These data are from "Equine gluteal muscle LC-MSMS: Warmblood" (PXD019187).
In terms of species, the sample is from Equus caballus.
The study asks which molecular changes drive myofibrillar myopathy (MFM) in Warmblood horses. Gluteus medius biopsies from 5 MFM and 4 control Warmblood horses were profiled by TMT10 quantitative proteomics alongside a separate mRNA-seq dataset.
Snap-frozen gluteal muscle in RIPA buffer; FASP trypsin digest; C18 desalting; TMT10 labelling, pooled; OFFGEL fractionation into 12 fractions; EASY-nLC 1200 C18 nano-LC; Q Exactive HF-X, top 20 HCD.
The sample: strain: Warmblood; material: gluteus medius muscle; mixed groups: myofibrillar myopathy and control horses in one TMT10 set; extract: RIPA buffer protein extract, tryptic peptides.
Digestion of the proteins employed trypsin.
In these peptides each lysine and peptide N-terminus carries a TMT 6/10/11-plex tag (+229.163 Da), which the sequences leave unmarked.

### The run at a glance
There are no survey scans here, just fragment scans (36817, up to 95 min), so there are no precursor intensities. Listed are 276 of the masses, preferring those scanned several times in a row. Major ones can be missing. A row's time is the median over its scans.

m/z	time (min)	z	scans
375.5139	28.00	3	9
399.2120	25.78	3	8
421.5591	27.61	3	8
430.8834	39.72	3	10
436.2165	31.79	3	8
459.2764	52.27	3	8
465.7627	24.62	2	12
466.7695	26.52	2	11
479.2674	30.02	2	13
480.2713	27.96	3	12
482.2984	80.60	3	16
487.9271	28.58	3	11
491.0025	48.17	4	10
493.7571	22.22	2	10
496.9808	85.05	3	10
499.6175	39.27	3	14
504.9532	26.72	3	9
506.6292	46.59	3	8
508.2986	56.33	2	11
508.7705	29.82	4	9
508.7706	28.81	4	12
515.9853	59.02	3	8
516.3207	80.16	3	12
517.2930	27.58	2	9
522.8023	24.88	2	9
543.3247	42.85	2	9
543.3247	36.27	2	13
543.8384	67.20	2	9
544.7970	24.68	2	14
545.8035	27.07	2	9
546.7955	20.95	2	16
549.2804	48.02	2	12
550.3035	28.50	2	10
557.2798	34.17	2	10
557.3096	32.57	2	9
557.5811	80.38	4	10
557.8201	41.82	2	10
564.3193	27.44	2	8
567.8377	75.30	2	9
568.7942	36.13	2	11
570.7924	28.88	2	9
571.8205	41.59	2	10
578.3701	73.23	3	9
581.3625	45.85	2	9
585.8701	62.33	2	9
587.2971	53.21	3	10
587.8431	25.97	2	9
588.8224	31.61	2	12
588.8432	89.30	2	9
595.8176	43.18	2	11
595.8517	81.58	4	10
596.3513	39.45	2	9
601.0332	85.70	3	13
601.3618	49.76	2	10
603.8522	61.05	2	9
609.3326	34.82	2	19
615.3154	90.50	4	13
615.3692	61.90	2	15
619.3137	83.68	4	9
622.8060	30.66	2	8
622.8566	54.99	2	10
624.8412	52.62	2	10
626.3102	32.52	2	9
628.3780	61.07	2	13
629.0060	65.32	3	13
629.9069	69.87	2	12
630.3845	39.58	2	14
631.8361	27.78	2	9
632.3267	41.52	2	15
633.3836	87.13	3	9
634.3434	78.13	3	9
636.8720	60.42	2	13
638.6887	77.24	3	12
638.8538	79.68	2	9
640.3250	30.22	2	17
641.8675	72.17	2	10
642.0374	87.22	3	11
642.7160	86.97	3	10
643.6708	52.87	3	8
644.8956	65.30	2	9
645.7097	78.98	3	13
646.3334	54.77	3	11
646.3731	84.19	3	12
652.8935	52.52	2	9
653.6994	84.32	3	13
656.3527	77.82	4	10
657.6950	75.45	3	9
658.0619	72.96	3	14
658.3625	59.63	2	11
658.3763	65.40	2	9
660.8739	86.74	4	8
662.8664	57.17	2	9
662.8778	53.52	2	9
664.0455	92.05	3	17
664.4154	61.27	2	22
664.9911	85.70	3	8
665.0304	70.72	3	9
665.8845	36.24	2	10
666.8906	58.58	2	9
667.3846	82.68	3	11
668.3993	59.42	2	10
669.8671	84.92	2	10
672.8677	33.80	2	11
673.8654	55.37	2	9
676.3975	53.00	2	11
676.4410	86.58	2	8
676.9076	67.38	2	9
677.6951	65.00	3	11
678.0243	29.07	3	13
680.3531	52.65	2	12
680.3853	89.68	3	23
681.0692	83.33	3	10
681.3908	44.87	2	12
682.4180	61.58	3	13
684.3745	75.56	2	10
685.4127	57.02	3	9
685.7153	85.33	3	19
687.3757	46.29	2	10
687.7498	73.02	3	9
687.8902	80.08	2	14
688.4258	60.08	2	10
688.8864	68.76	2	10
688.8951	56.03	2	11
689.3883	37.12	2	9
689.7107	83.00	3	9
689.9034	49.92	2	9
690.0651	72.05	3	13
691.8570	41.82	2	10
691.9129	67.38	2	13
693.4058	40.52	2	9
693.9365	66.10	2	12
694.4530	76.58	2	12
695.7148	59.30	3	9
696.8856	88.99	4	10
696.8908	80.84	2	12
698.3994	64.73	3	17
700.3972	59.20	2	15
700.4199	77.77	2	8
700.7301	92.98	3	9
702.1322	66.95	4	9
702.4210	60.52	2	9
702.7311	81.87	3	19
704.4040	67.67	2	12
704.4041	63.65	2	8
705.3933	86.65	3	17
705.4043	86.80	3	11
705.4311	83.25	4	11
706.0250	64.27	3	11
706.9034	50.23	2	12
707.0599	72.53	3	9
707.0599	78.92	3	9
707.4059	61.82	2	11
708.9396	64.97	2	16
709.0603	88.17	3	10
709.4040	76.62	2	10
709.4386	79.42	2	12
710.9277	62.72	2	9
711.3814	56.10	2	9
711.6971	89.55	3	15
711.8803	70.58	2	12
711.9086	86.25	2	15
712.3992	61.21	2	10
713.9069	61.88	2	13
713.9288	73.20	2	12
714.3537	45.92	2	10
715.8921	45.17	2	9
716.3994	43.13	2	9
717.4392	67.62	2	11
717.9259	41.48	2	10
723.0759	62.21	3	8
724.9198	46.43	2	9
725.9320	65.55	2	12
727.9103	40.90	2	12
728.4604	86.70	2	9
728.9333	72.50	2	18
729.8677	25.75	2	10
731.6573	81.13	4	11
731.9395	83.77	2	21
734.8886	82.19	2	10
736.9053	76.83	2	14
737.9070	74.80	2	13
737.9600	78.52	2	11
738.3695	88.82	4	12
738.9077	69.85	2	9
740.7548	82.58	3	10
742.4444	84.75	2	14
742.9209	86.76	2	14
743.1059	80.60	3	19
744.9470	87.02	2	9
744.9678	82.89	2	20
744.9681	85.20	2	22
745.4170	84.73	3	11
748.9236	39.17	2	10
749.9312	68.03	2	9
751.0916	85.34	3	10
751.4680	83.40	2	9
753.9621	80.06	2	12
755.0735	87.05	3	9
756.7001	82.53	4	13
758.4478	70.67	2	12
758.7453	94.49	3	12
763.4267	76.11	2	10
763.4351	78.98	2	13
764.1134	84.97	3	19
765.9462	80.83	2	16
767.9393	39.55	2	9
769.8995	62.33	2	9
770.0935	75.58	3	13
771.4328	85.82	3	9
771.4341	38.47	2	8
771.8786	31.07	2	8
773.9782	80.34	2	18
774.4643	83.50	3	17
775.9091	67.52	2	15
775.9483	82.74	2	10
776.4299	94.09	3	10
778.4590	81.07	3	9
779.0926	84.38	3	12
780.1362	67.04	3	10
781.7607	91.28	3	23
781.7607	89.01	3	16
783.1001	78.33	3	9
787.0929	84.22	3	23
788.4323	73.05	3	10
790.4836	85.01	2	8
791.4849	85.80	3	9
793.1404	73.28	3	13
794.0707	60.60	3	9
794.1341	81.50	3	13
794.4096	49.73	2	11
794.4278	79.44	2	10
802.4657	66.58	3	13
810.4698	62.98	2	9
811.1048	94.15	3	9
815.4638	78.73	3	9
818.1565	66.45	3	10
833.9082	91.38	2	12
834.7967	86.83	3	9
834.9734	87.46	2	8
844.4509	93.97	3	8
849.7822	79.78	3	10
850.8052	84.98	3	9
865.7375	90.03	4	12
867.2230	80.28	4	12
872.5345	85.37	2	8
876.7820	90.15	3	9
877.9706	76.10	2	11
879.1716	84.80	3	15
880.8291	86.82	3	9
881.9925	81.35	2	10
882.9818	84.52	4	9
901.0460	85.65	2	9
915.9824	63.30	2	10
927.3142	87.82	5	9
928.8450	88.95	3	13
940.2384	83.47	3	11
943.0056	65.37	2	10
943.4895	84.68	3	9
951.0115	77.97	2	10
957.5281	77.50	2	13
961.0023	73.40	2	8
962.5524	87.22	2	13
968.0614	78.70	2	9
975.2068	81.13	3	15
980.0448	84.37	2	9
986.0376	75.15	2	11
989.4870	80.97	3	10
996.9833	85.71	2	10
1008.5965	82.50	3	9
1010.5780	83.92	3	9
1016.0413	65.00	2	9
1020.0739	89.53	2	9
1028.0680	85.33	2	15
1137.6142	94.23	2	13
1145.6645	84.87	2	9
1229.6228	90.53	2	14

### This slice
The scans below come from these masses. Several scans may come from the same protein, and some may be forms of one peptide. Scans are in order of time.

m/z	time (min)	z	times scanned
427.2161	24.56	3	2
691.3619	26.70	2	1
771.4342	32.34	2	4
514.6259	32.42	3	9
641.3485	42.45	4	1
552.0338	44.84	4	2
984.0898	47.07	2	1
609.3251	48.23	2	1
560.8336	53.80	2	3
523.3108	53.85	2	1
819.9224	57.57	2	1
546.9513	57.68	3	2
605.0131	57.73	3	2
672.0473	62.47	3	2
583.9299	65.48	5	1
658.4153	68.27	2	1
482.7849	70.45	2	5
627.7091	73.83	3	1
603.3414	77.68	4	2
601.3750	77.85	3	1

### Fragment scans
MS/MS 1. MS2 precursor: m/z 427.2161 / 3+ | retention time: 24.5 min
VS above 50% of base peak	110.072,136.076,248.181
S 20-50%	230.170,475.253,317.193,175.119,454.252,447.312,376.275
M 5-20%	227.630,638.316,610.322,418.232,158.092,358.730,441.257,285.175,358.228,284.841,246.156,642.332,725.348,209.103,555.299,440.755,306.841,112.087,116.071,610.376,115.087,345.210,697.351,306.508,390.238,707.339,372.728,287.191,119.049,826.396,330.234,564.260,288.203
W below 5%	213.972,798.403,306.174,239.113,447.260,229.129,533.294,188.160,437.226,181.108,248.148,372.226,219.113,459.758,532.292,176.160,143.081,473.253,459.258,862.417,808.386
Labelled peaks:
175.119 → y1 +R
246.156 → y2 +A
317.193 → y3 +A
454.252 → y4 +H
227.630 → y4²⁺
555.299 → y5 +T
642.332 → y6 +S
862.417 → y8 +GY
287.191 → b1 +G
418.232 → b2 +M
475.253 → b3 +G
638.316 → b4 +Y
725.348 → b5 +S
826.396 → b6 +T
158.092 → y1-NH3
229.129 → y2-NH3
437.226 → y4-NH3
707.339 → b5-H2O
808.386 → b6-H2O
390.238 → a2
447.260 → a3
610.322 → a4
697.351 → a5
798.403 → a6
115.087 → internal-AA-CO
143.081 → internal-AA
181.108 → internal-HA-CO
209.103 → internal-HA
239.113 → internal-TH
110.072 → H immonium
112.087 → R-NH3 immonium
136.076 → Y immonium
230.170 → tag ion
Suggested sequence: GMGYSTHAAR [secure]

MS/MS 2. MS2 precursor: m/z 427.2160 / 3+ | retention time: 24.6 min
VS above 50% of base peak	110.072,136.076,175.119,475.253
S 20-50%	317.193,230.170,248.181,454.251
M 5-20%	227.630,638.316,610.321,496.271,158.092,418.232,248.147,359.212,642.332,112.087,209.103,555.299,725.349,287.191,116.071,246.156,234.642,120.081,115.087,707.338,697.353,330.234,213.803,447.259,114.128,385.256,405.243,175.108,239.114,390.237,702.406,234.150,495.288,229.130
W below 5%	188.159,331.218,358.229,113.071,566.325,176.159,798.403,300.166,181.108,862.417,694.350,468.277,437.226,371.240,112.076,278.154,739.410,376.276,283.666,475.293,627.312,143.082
Same precursor as scan 1 and at about the same time. The peaks in common include that scan's y1, y2, y3, y4, y4²⁺, y5, y6 and y8.
Labelled peaks:
175.119 → y1 +R
246.156 → y2 +A
317.193 → y3 +A
454.251 → y4 +H
227.630 → y4²⁺
555.299 → y5 +T
278.154 → y5²⁺
642.332 → y6 +S
862.417 → y8 +GY
287.191 → b1 +G
418.232 → b2 +M
475.253 → b3 +G
638.316 → b4 +Y
725.349 → b5 +S
158.092 → y1-NH3
229.130 → y2-NH3
300.166 → y3-NH3
437.226 → y4-NH3
707.338 → b5-H2O
390.237 → a2
447.259 → a3
610.321 → a4
697.353 → a5
115.087 → internal-AA-CO
143.082 → internal-AA
181.108 → internal-HA-CO
209.103 → internal-HA
239.114 → internal-TH
110.072 → H immonium
112.087 → R-NH3 immonium
136.076 → Y immonium
230.170 → tag ion
Suggested sequence: GMGYSTHAAR [secure]

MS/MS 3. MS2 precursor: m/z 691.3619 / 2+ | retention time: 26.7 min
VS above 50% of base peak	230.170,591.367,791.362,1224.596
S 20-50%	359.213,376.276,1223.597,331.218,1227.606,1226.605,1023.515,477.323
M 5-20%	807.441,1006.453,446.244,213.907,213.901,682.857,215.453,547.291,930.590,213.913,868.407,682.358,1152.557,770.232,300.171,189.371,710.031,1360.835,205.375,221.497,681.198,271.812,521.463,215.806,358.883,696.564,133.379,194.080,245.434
Labelled peaks:
376.276 → y1 +K
477.323 → y2 +T
591.367 → y3 +N
807.441 → y5 +TD
1023.515 → y7 +SE
359.213 → b1 +E
446.244 → b2 +S
791.362 → b5 +ETD
1006.453 → b7 +NT
331.218 → a1
547.291 → a3
682.358 → precursor-H2O²⁺
682.857 → precursor-NH3²⁺
230.170 → tag ion
Suggested sequence: ESETDNTK [secure]

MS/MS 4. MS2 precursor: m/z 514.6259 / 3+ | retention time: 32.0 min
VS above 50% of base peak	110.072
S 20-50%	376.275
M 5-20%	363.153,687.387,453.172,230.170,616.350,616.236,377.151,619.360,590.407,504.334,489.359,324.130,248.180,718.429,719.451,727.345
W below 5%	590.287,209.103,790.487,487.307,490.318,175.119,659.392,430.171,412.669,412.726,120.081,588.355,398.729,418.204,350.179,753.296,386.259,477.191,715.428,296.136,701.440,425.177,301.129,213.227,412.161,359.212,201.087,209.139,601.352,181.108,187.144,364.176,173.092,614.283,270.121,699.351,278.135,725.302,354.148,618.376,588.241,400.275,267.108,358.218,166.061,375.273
Labelled peaks:
376.275 → y1 +K
489.359 → y2 +I
590.407 → y3 +T
359.212 → b1 +E
110.072 → H immonium
230.170 → tag ion
Suggested sequence: ETEEHPTIK [secure]

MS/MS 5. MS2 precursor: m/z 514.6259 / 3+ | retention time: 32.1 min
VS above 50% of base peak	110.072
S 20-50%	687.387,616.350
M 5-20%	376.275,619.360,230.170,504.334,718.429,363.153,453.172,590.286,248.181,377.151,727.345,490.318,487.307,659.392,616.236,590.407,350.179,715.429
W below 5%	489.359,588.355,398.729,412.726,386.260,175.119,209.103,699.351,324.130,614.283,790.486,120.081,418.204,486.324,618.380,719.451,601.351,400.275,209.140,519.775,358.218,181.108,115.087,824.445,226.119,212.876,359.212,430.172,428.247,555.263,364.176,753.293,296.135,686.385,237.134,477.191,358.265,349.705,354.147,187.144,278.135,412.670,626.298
The same precursor as scan 4 and at about the same time. Shared peaks include that scan's b1, y1, y2 and y3.
Labelled peaks:
376.275 → y1 +K
489.359 → y2 +I
590.407 → y3 +T
359.212 → b1 +E
358.265 → y1-H2O
110.072 → H immonium
230.170 → tag ion
Suggested sequence: ETEEHPTIK [favoured]

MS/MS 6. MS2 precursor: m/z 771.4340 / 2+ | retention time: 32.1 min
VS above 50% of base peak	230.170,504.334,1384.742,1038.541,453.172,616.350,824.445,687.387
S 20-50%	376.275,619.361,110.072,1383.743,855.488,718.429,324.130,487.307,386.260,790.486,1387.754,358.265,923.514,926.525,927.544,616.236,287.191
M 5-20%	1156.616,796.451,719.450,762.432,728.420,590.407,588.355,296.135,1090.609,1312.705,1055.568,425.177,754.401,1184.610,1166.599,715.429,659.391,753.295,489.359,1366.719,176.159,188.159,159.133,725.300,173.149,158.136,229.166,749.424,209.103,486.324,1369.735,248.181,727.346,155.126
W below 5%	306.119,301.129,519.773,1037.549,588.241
The same neutral mass as scan 4, at another charge and at about the same time. Shared peaks include that scan's y1, y2 and y3.
Labelled peaks:
376.275 → y1 +K
489.359 → y2 +I
590.407 → y3 +T
1166.599 → b8
358.265 → y1-H2O
762.432 → precursor-H2O²⁺
110.072 → H immonium
230.170 → tag ion
Suggested sequence: ETEEHPTIK [favoured]; alternatively RGGGGGFGYQK [outside chance]
More than one sequence is compatible with the scan.

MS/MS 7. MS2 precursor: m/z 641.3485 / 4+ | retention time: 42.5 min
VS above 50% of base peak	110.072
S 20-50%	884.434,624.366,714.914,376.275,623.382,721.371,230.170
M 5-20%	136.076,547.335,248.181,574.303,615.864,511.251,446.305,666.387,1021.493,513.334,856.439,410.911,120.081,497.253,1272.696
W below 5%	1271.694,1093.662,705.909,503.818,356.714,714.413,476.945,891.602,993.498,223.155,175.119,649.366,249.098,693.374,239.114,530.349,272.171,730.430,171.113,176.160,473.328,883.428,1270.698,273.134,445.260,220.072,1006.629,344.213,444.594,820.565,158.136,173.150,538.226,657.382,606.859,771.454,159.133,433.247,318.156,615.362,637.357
Labelled peaks:
376.275 → y1 +K
820.565 → y3 +SK
891.602 → y4 +A
446.305 → y4²⁺
1006.629 → y5 +D
503.818 → y5²⁺
1093.662 → y6 +S
547.335 → y6²⁺
615.864 → y7²⁺ +H
410.911 → y7³⁺
666.387 → y8²⁺ +T
444.594 → y8³⁺
714.914 → y9²⁺ +P
476.945 → y9³⁺
771.454 → y10²⁺ +I
344.213 → b1 +N
445.260 → b2 +T
574.303 → b3 +E
721.371 → b4 +F
884.434 → b5 +Y
1021.493 → b6 +H
511.251 → b6²⁺
606.859 → y7-H2O²⁺
657.382 → y8-H2O²⁺
705.909 → y9-H2O²⁺
693.374 → a4
856.439 → a5
993.498 → a6
239.114 → internal-TH
538.226 → internal-PTHSD
110.072 → H immonium
120.081 → F immonium
136.076 → Y immonium
230.170 → tag ion
Suggested sequence: NTEFYHIPTHSDASKK [secure]

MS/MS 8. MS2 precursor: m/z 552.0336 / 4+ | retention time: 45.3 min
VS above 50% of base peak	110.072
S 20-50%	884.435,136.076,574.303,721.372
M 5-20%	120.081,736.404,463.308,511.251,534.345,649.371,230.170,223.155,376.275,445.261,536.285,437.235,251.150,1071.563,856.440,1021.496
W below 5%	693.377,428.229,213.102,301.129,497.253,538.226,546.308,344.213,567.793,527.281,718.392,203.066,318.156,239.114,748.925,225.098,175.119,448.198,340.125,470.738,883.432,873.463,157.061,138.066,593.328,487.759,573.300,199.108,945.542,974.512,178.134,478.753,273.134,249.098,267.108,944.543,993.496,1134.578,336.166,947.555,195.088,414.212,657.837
Compared with scan 7, the neutral mass is about 357.26 Da lighter. The peaks in common include that scan's b1, b2, b3, b4, b5, b6, b6²⁺ and y1. Shifted by that mass, divided by the ion's charge: scan 7's y3 to 463.308 (y2 here), y4 to 534.345 (y3 here), y5 to 649.371 (y4 here), y6 to 736.404 (y5 here), y7²⁺ to 437.235 (y6²⁺ here).
Labelled peaks:
376.275 → y1 +K
463.308 → y2 +S
534.345 → y3 +A
649.371 → y4 +D
736.404 → y5 +S
873.463 → y6 +H
437.235 → y6²⁺
974.512 → y7 +T
487.759 → y7²⁺
1071.563 → y8 +P
536.285 → y8²⁺
344.213 → b1 +N
445.261 → b2 +T
574.303 → b3 +E
721.372 → b4 +F
884.435 → b5 +Y
1021.496 → b6 +H
511.251 → b6²⁺
1134.578 → b7 +I
567.793 → b7²⁺
223.155 → y2-H2O²⁺
718.392 → y5-H2O
856.440 → y6-NH3
478.753 → y7-H2O²⁺
527.281 → y8-H2O²⁺
428.229 → b2-NH3
657.837 → b9-H2O²⁺
546.308 → a3
693.377 → a4
993.496 → a6
199.108 → internal-PT
203.066 → internal-SD
225.098 → internal-HS
239.114 → internal-TH
251.150 → internal-HI
273.134 → internal-YH-CO
301.129 → internal-YH
318.156 → internal-PTH-H2O
336.166 → internal-PTH
340.125 → internal-HSD
414.212 → internal-YHI
448.198 → internal-FYH
538.226 → internal-PTHSD
110.072 → H immonium
120.081 → F immonium
136.076 → Y immonium
230.170 → tag ion
Suggested sequence: NTEFYHIPTHSDASK [secure]

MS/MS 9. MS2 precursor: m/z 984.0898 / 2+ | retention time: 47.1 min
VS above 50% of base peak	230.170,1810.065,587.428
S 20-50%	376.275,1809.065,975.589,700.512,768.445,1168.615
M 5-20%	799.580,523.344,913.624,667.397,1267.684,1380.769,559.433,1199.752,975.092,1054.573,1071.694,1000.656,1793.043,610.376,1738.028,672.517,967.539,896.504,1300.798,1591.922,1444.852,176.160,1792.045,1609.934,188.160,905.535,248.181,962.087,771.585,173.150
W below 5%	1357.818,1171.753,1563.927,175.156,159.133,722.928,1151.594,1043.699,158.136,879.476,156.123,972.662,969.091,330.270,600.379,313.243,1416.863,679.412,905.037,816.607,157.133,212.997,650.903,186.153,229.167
Labelled peaks:
376.275 → y1 +K
523.344 → y2 +F
610.376 → y3 +S
667.397 → y4 +G
768.445 → y5 +T
896.504 → y6 +Q
967.539 → y7 +A
1054.573 → y8 +S
1168.615 → y9 +N
1267.684 → y10 +V
1380.769 → y11 +I
587.428 → b1 +K
700.512 → b2 +I
799.580 → b3 +V
913.624 → b4 +N
1000.656 → b5 +S
1071.694 → b6 +A
1199.752 → b7 +Q
600.379 → b7²⁺
1300.798 → b8 +T
650.903 → b8²⁺
1357.818 → b9 +G
679.412 → b9²⁺
1444.852 → b10 +S
722.928 → b10²⁺
1591.922 → b11 +F
879.476 → y6-NH3
1151.594 → y9-NH3
559.433 → a1
672.517 → a2
771.585 → a3
972.662 → a5
1043.699 → a6
1171.753 → a7
1416.863 → a10
1563.927 → a11
975.092 → precursor-H2O²⁺
975.589 → precursor-NH3²⁺
230.170 → tag ion
Suggested sequence: KIVNSAQTGSFK [secure]

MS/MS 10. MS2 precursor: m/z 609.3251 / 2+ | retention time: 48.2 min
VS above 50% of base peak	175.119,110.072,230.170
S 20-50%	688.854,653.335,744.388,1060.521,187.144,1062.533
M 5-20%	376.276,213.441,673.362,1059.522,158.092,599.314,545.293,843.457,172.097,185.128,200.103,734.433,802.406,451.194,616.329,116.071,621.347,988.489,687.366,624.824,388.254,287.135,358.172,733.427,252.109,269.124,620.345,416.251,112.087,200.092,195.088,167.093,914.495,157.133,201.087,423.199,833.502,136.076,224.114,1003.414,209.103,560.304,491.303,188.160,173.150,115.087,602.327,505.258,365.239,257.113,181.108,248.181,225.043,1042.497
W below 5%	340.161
Labelled peaks:
175.119 → y1 +R
602.327 → y6
673.362 → y7 +A
802.406 → y8 +E
416.251 → b1 +W
545.293 → b2 +E
616.329 → b3 +A
687.366 → b4 +A
744.388 → b5 +G
843.457 → b6 +V
914.495 → b7 +A
158.092 → y1-NH3
287.135 → y2-NH3
358.172 → y3-NH3
388.254 → a1
200.103 → internal-AAG
112.087 → R-NH3 immonium
230.170 → tag ion
Suggested sequence: WEAAGVAER [secure]

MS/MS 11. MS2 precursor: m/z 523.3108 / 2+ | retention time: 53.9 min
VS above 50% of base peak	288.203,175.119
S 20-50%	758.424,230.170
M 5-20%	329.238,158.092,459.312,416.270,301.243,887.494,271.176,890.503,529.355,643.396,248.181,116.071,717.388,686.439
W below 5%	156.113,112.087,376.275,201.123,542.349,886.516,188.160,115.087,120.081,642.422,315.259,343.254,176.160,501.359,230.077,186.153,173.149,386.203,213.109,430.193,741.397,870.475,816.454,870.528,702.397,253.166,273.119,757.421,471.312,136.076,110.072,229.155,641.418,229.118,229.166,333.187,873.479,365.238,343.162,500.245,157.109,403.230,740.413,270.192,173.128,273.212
Labelled peaks:
175.119 → y1 +R
288.203 → y2 +L
403.230 → y3 +D
717.388 → y6 +SLN
329.238 → b1 +V
416.270 → b2 +S
529.355 → b3 +L
643.396 → b4 +N
758.424 → b5 +D
157.109 → y1-H2O
158.092 → y1-NH3
270.192 → y2-H2O
271.176 → y2-NH3
386.203 → y3-NH3
500.245 → y4-NH3
740.413 → b5-H2O
741.397 → b5-NH3
301.243 → a1
501.359 → a3
173.128 → internal-SL-CO
201.123 → internal-SL
229.118 → internal-DL
230.077 → internal-ND
343.162 → internal-LND
430.193 → internal-SLND
112.087 → R-NH3 immonium
230.170 → tag ion
Suggested sequence: VSLNDLR [secure]

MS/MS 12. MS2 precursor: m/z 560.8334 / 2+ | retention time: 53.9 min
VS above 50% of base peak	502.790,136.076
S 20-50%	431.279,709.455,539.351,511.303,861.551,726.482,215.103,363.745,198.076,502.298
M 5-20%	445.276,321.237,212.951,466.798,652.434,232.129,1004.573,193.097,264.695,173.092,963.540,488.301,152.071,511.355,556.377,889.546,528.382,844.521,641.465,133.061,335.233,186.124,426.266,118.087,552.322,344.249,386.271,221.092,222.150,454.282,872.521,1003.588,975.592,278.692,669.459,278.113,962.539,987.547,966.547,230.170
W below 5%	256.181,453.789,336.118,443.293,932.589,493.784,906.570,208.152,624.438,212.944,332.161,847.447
Labelled peaks:
118.087 → y1 +V
232.129 → y2 +N
386.271 → b1 +R
443.293 → b2 +G
556.377 → b3 +I
669.459 → b4 +I
335.233 → b4²⁺
726.482 → b5 +G
363.745 → b5²⁺
889.546 → b6 +Y
445.276 → b6²⁺
1003.588 → b7 +N
502.298 → b7²⁺
215.103 → y2-NH3
426.266 → b2-NH3
539.351 → b3-NH3
652.434 → b4-NH3
709.455 → b5-NH3
872.521 → b6-NH3
493.784 → b7-NH3²⁺
528.382 → a3
641.465 → a4
861.551 → a6
975.592 → a7
552.322 → precursor-NH3²⁺
193.097 → internal-GY-CO
221.092 → internal-GY
278.113 → internal-YN
136.076 → Y immonium
230.170 → tag ion
Suggested sequence: RGIIGYNV [secure]

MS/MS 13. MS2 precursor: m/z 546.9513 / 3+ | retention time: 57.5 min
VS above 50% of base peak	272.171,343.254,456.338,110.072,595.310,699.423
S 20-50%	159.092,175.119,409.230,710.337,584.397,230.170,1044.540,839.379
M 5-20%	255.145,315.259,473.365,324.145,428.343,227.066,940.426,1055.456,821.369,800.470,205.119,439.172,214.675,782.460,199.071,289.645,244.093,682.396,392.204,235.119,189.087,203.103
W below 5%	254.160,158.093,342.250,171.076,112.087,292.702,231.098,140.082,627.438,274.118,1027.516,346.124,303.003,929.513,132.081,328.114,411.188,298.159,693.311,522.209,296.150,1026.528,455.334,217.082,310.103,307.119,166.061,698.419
Labelled peaks:
175.119 → y1 +R
272.171 → y2 +P
409.230 → y3 +H
205.119 → y3²⁺
595.310 → y4 +W
298.159 → y4²⁺
710.337 → y5 +D
839.379 → y6 +E
940.426 → y7 +T
1055.456 → y8 +D
343.254 → b1 +L
456.338 → b2 +I
584.397 → b3 +Q
699.423 → b4 +D
800.470 → b5 +T
929.513 → b6 +E
1044.540 → b7 +D
158.093 → y1-NH3
254.160 → y2-H2O
255.145 → y2-NH3
392.204 → y3-NH3
289.645 → y4-NH3²⁺
693.311 → y5-NH3
821.369 → y6-H2O
411.188 → y6-H2O²⁺
682.396 → b4-NH3
782.460 → b5-H2O
1026.528 → b7-H2O
1027.516 → b7-NH3
315.259 → a1
428.343 → a2
189.087 → internal-DT-CO
199.071 → internal-DT-H2O
203.103 → internal-TE-CO
217.082 → internal-DT
231.098 → internal-TE
235.119 → internal-HP
244.093 → internal-QD
296.150 → internal-WH-CO
324.145 → internal-WH
328.114 → internal-DTE-H2O
346.124 → internal-DTE
439.172 → internal-DWH
110.072 → H immonium
112.087 → R-NH3 immonium
159.092 → W immonium
230.170 → tag ion
Suggested sequence: LIQDTEDWHPR [secure]

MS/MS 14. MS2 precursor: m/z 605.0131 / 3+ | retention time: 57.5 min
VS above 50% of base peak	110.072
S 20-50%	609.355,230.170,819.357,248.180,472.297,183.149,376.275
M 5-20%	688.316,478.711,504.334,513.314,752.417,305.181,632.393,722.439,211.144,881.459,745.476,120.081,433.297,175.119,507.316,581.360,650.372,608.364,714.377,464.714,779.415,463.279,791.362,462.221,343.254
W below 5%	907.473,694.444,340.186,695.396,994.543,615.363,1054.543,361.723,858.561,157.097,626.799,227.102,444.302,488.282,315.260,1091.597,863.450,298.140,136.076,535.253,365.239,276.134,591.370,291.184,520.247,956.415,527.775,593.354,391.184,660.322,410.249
Labelled peaks:
376.275 → y1 +K
507.316 → y2 +M
608.364 → y3 +T
695.396 → y4 +S
752.417 → y5 +G
881.459 → y6 +E
994.543 → y7 +L
1091.597 → y8 +P
343.254 → b1 +I
472.297 → b2 +E
609.355 → b3 +H
305.181 → b3²⁺
722.439 → b4 +L
361.723 → b4²⁺
410.249 → b5²⁺ +P
863.450 → y6-H2O
315.260 → a1
444.302 → a2
581.360 → a3
694.444 → a4
183.149 → internal-LP-CO
211.144 → internal-LP
340.186 → internal-PLE
110.072 → H immonium
230.170 → tag ion
Suggested sequence: IEHLPLEGSTMK [secure]

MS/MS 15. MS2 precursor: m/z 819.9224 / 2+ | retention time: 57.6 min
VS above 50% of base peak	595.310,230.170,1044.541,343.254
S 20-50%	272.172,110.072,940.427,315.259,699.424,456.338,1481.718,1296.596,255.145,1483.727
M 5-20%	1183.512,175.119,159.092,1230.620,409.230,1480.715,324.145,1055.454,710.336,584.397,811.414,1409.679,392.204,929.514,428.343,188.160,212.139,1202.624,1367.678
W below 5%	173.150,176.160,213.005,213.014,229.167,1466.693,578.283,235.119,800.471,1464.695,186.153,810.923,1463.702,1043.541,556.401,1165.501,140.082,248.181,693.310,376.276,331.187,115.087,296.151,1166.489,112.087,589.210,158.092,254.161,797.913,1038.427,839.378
Same neutral mass as scan 13, at another charge and at about the same time. Recurring here: scan 13's y1, y2, y3, y4, y5, y6, y7 and y8.
Labelled peaks:
175.119 → y1 +R
272.172 → y2 +P
409.230 → y3 +H
595.310 → y4 +W
710.336 → y5 +D
839.378 → y6 +E
940.427 → y7 +T
1055.454 → y8 +D
1183.512 → y9 +Q
1296.596 → y10 +I
343.254 → b1 +L
456.338 → b2 +I
584.397 → b3 +Q
699.424 → b4 +D
800.471 → b5 +T
929.514 → b6 +E
1044.541 → b7 +D
1230.620 → b8 +W
1367.678 → b9 +H
158.092 → y1-NH3
254.161 → y2-H2O
255.145 → y2-NH3
392.204 → y3-NH3
578.283 → y4-NH3
693.310 → y5-NH3
1038.427 → y8-NH3
1165.501 → y9-H2O
1166.489 → y9-NH3
315.259 → a1
428.343 → a2
556.401 → a3
1202.624 → a8
810.923 → precursor-H2O²⁺
811.414 → precursor-NH3²⁺
235.119 → internal-HP
296.151 → internal-WH-CO
324.145 → internal-WH
110.072 → H immonium
112.087 → R-NH3 immonium
159.092 → W immonium
230.170 → tag ion
Suggested sequence: LIQDTEDWHPR [secure]

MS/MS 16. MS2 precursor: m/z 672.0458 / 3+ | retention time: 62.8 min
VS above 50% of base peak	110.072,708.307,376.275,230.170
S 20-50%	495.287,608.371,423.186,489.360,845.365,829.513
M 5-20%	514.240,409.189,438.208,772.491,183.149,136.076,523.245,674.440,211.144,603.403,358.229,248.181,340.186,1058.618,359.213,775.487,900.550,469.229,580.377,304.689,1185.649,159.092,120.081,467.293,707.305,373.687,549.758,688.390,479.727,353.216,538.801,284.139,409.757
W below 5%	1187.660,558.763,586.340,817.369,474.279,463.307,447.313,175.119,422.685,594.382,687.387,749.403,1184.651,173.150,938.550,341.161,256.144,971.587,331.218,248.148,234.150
Labelled peaks:
376.275 → y1 +K
489.360 → y2 +L
603.403 → y3 +N
674.440 → y4 +A
775.487 → y5 +T
938.550 → y6 +Y
358.229 → b1 +Q
495.287 → b2 +H
248.148 → b2²⁺
608.371 → b3 +I
304.689 → b3²⁺
353.216 → b4²⁺ +P
409.757 → b5²⁺ +L
474.279 → b6²⁺ +E
538.801 → b7²⁺ +E
467.293 → a2
580.377 → a3
183.149 → internal-IP-CO
211.144 → internal-IP
340.186 → internal-PLE
469.229 → internal-PLEE
110.072 → H immonium
136.076 → Y immonium
230.170 → tag ion
Suggested sequence: QHIPLEEYTANLK [secure]

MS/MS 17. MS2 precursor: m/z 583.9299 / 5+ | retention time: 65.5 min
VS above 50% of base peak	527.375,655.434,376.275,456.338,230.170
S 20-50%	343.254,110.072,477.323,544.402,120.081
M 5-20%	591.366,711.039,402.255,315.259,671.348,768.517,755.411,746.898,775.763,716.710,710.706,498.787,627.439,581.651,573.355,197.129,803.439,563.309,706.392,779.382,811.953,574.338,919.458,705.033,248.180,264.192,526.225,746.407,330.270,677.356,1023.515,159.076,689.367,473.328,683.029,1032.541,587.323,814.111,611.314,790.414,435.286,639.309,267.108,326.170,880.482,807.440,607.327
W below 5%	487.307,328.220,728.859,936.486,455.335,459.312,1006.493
Relative to scan 3, the neutral mass is about 1533.90 Da heavier. Shared peaks include that scan's y1, y2, y3, y5 and y7.
Labelled peaks:
376.275 → y1 +K
477.323 → y2 +T
591.366 → y3 +N
706.392 → y4 +D
807.440 → y5 +T
936.486 → y6 +E
1023.515 → y7 +S
755.411 → y9²⁺ +KE
811.953 → y10²⁺ +L
880.482 → y11²⁺ +H
587.323 → y11³⁺
683.029 → y14³⁺ +GTE
716.710 → y15³⁺ +T
343.254 → b1 +I
456.338 → b2 +L
527.375 → b3 +A
655.434 → b4 +Q
768.517 → b5 +I
775.763 → b17³⁺
459.312 → y2-H2O
573.355 → y3-H2O
574.338 → y3-NH3
689.367 → y4-NH3
790.414 → y5-NH3
919.458 → y6-NH3
1006.493 → y7-NH3
746.407 → y9-H2O²⁺
746.898 → y9-NH3²⁺
803.439 → y10-NH3²⁺
315.259 → a1
627.439 → a4
159.076 → internal-TG
267.108 → internal-EH
487.307 → internal-KE
110.072 → H immonium
230.170 → tag ion
Suggested sequence: ILAQITGTEHLKESETDNTK [secure]

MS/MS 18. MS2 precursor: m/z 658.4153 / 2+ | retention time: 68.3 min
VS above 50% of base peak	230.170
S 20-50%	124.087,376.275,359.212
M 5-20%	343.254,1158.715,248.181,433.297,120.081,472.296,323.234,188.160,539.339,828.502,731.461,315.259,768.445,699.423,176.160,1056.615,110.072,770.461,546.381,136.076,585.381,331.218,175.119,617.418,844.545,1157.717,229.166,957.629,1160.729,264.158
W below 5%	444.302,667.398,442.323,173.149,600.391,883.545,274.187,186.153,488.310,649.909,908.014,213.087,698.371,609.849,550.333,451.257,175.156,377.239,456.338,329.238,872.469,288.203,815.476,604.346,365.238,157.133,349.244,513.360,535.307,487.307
Labelled peaks:
376.275 → y1 +K
433.297 → y2 +G
546.381 → y3 +L
617.418 → y4 +A
731.461 → y5 +N
844.545 → y6 +L
957.629 → y7 +I
359.212 → b1 +E
472.296 → b2 +I
585.381 → b3 +L
699.423 → b4 +N
770.461 → b5 +A
883.545 → b6 +L
600.391 → y4-NH3
331.218 → a1
444.302 → a2
649.909 → precursor-NH3²⁺
230.170 → tag ion
Suggested sequence: EILNALGK [secure]

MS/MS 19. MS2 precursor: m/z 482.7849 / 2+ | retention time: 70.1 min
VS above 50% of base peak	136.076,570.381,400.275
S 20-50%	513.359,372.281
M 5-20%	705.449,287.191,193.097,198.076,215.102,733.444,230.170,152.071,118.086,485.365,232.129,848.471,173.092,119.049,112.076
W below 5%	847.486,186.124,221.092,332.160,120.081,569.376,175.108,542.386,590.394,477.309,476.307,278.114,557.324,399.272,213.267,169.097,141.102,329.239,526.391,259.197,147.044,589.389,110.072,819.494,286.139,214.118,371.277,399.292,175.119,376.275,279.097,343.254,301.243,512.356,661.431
Against scan 12, the neutral mass is about 156.10 Da lighter. Recurring here: scan 12's y1 and y2. Moved by the same mass: scan 12's b2 to 287.191 (b1 here), b3 to 400.275 (b2 here), b4 to 513.359 (b3 here), b5 to 570.381 (b4 here), b6 to 733.444 (b5 here).
Labelled peaks:
118.086 → y1 +V
232.129 → y2 +N
287.191 → b1 +G
400.275 → b2 +I
513.359 → b3 +I
570.381 → b4 +G
733.444 → b5 +Y
847.486 → b6 +N
214.118 → y2-H2O
215.102 → y2-NH3
259.197 → a1
372.281 → a2
485.365 → a3
542.386 → a4
705.449 → a5
819.494 → a6
193.097 → internal-GY-CO
221.092 → internal-GY
278.114 → internal-YN
136.076 → Y immonium
230.170 → tag ion
Suggested sequence: GIIGYNV [secure]

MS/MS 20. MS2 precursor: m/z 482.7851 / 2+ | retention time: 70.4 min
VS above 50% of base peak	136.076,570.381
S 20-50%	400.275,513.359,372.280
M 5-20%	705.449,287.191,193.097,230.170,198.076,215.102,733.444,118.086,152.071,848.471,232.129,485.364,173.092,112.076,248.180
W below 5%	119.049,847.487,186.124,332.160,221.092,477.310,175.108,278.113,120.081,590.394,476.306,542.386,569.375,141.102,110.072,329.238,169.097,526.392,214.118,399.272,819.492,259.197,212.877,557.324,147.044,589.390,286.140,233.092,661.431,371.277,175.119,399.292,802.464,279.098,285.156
The same precursor as scan 19 and at about the same time. Shared peaks include that scan's b1, b2, b3, b4, b5, b6, y1 and y2.
Labelled peaks:
118.086 → y1 +V
232.129 → y2 +N
287.191 → b1 +G
400.275 → b2 +I
513.359 → b3 +I
570.381 → b4 +G
733.444 → b5 +Y
847.487 → b6 +N
214.118 → y2-H2O
215.102 → y2-NH3
259.197 → a1
372.280 → a2
485.364 → a3
542.386 → a4
705.449 → a5
819.492 → a6
193.097 → internal-GY-CO
221.092 → internal-GY
278.113 → internal-YN
136.076 → Y immonium
230.170 → tag ion
Suggested sequence: GIIGYNV [secure]

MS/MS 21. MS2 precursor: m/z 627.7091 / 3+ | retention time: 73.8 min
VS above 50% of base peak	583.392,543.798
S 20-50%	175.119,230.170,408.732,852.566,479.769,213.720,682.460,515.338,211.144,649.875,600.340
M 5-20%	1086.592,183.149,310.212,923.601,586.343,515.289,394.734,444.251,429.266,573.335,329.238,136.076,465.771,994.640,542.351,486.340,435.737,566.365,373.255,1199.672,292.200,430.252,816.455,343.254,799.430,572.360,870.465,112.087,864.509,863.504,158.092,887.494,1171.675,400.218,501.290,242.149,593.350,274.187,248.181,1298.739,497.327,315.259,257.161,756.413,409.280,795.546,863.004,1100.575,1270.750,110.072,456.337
Labelled peaks:
175.119 → y1 +R
274.187 → y2 +V
373.255 → y3 +V
486.340 → y4 +L
583.392 → y5 +P
292.200 → y5²⁺
682.460 → y6 +V
795.546 → y7 +L
852.566 → y8 +G
923.601 → y9 +A
994.640 → y10 +A
816.455 → b5
408.732 → b5²⁺
887.494 → b6 +A
444.251 → b6²⁺
479.769 → b7²⁺ +A
515.289 → b8²⁺ +A
1086.592 → b9 +G
543.798 → b9²⁺
1199.672 → b10 +L
600.340 → b10²⁺
1298.739 → b11 +V
649.875 → b11²⁺
158.092 → y1-NH3
257.161 → y2-NH3
566.365 → y5-NH3
573.335 → b3-NH3
799.430 → b5-NH3
400.218 → b5-NH3²⁺
870.465 → b6-NH3
435.737 → b6-NH3²⁺
1171.675 → a10
1270.750 → a11
183.149 → internal-PL-CO
211.144 → internal-PL
242.149 → internal-AGL
310.212 → internal-LVP
409.280 → internal-VPLV
112.087 → R-NH3 immonium
230.170 → tag ion
Suggested sequence: RFGPEAAAGLVPLVVR [secure]

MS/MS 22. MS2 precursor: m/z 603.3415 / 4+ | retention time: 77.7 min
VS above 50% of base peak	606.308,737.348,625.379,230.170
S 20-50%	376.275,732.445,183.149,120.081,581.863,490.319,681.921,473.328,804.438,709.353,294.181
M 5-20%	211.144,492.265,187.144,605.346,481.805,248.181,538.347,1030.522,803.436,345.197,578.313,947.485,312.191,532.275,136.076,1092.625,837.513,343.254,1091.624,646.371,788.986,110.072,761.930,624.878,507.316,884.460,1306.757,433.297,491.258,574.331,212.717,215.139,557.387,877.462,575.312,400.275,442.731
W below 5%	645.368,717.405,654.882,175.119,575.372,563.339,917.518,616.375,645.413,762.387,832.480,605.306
Labelled peaks:
376.275 → y1 +K
433.297 → y2 +G
490.319 → y3 +G
605.346 → y4 +D
481.805 → y5²⁺ +K
538.347 → y6²⁺ +L
581.863 → y7²⁺ +S
625.379 → y8²⁺ +S
681.921 → y9²⁺ +I
732.445 → y10²⁺ +T
788.986 → y11²⁺ +L
837.513 → y12²⁺ +P
345.197 → b1 +D
492.265 → b2 +F
606.308 → b3 +N
737.348 → b4 +M
947.485 → b6 +PL
616.375 → y8-H2O²⁺
1030.522 → b7-H2O
578.313 → a3
709.353 → a4
183.149 → internal-PL-CO
187.144 → internal-LT-CO
211.144 → internal-PL
215.139 → internal-LT
294.181 → internal-PLT-H2O
312.191 → internal-PLT
645.413 → internal-SSLK
120.081 → F immonium
230.170 → tag ion
Suggested sequence: DFNMPLTISSLKDGGK [secure]

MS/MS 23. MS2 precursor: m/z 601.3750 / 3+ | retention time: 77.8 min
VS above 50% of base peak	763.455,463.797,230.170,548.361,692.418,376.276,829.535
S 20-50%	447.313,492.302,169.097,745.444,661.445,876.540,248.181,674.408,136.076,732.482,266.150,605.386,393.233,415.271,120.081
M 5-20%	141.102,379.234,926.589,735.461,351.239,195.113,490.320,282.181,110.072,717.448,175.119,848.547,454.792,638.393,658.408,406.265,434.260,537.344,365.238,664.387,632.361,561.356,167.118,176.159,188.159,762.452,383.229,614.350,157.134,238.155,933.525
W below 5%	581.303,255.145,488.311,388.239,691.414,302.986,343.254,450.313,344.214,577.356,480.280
Labelled peaks:
376.276 → y1 +K
447.313 → y2 +A
548.361 → y3 +T
661.445 → y4 +L
732.482 → y5 +A
829.535 → y6 +P
415.271 → y6²⁺
926.589 → y7 +P
463.797 → y7²⁺
393.233 → b1 +Y
492.302 → b2 +V
605.386 → b3 +I
692.418 → b4 +S
763.455 → b5 +A
876.540 → b6 +I
406.265 → y6-H2O²⁺
454.792 → y7-H2O²⁺
674.408 → b4-H2O
745.444 → b5-H2O
365.238 → a1
735.461 → a5
848.547 → a6
141.102 → internal-PA-CO
167.118 → internal-PP-CO
169.097 → internal-PA
195.113 → internal-PP
266.150 → internal-PPA
282.181 → internal-AIP
379.234 → internal-AIPP
383.229 → internal-PALT
480.280 → internal-PPALT
136.076 → Y immonium
230.170 → tag ion
Suggested sequence: YVISAIPPALTAK [secure]

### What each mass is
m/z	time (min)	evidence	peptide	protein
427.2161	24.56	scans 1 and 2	GMGYSTHAAR	NEDD8 ultimate buster 1 (A0A9L0TVA1)
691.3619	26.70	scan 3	ESETDNTK	PDLIM5
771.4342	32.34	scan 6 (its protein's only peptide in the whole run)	ETEEHPTIK (uncertain)	KIRREL3, if the peptide is right (rests on one peptide)
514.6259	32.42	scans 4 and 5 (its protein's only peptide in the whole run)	ETEEHPTIK	KIRREL3 (rests on one peptide)
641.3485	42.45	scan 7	NTEFYHIPTHSDASKK	PDLIM5
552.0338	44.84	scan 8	NTEFYHIPTHSDASK	PDLIM5
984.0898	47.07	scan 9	KIVNSAQTGSFK	ATP synthase subunit (F7BYD1)
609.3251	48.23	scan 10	WEAAGVAER	MHCB3
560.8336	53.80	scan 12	RGIIGYNV	ATP synthase subunit (F7BYD1)
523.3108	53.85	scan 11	VSLNDLR	MHCB3
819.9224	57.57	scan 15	LIQDTEDWHPR	PDLIM5
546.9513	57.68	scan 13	LIQDTEDWHPR	PDLIM5
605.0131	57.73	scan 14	IEHLPLEGSTMK	NID1
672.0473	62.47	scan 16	QHIPLEEYTANLK	IAH1
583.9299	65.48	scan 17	ILAQITGTEHLKESETDNTK	PDLIM5
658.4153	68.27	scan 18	EILNALGK	MAOA
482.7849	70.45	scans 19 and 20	GIIGYNV	ATP synthase subunit (F7BYD1)
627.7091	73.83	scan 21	RFGPEAAAGLVPLVVR	RILP
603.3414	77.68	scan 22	DFNMPLTISSLKDGGK	PDLIM5
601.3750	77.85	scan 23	YVISAIPPALTAK	MAOA

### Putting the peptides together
- Scans 3, 7, 8, 13, 15, 17 and 22: 6 peptides of PDZ and LIM domain 5 (PDLIM5, A0A5F5PRT5). These scans cover residues 23-38, 149-164, 166-176 and 187-206 of its 239 residues.
- Scans 9, 12, 19 and 20: 3 peptides of ATP synthase subunit (F7BYD1). These scans cover residues 151-162 and 192-199 of its 199 residues.
- Scans 10 and 11: 2 peptides of MHC class I heavy chain (MHCB3, Q30484). These scans cover residues 100-106 and 171-179 of its 359 residues.
- Scans 18 and 23: 2 peptides of Amine oxidase [flavin-containing] A (MAOA, Q5NU32). These scans cover residues 268-280 and 458-465 of its 527 residues.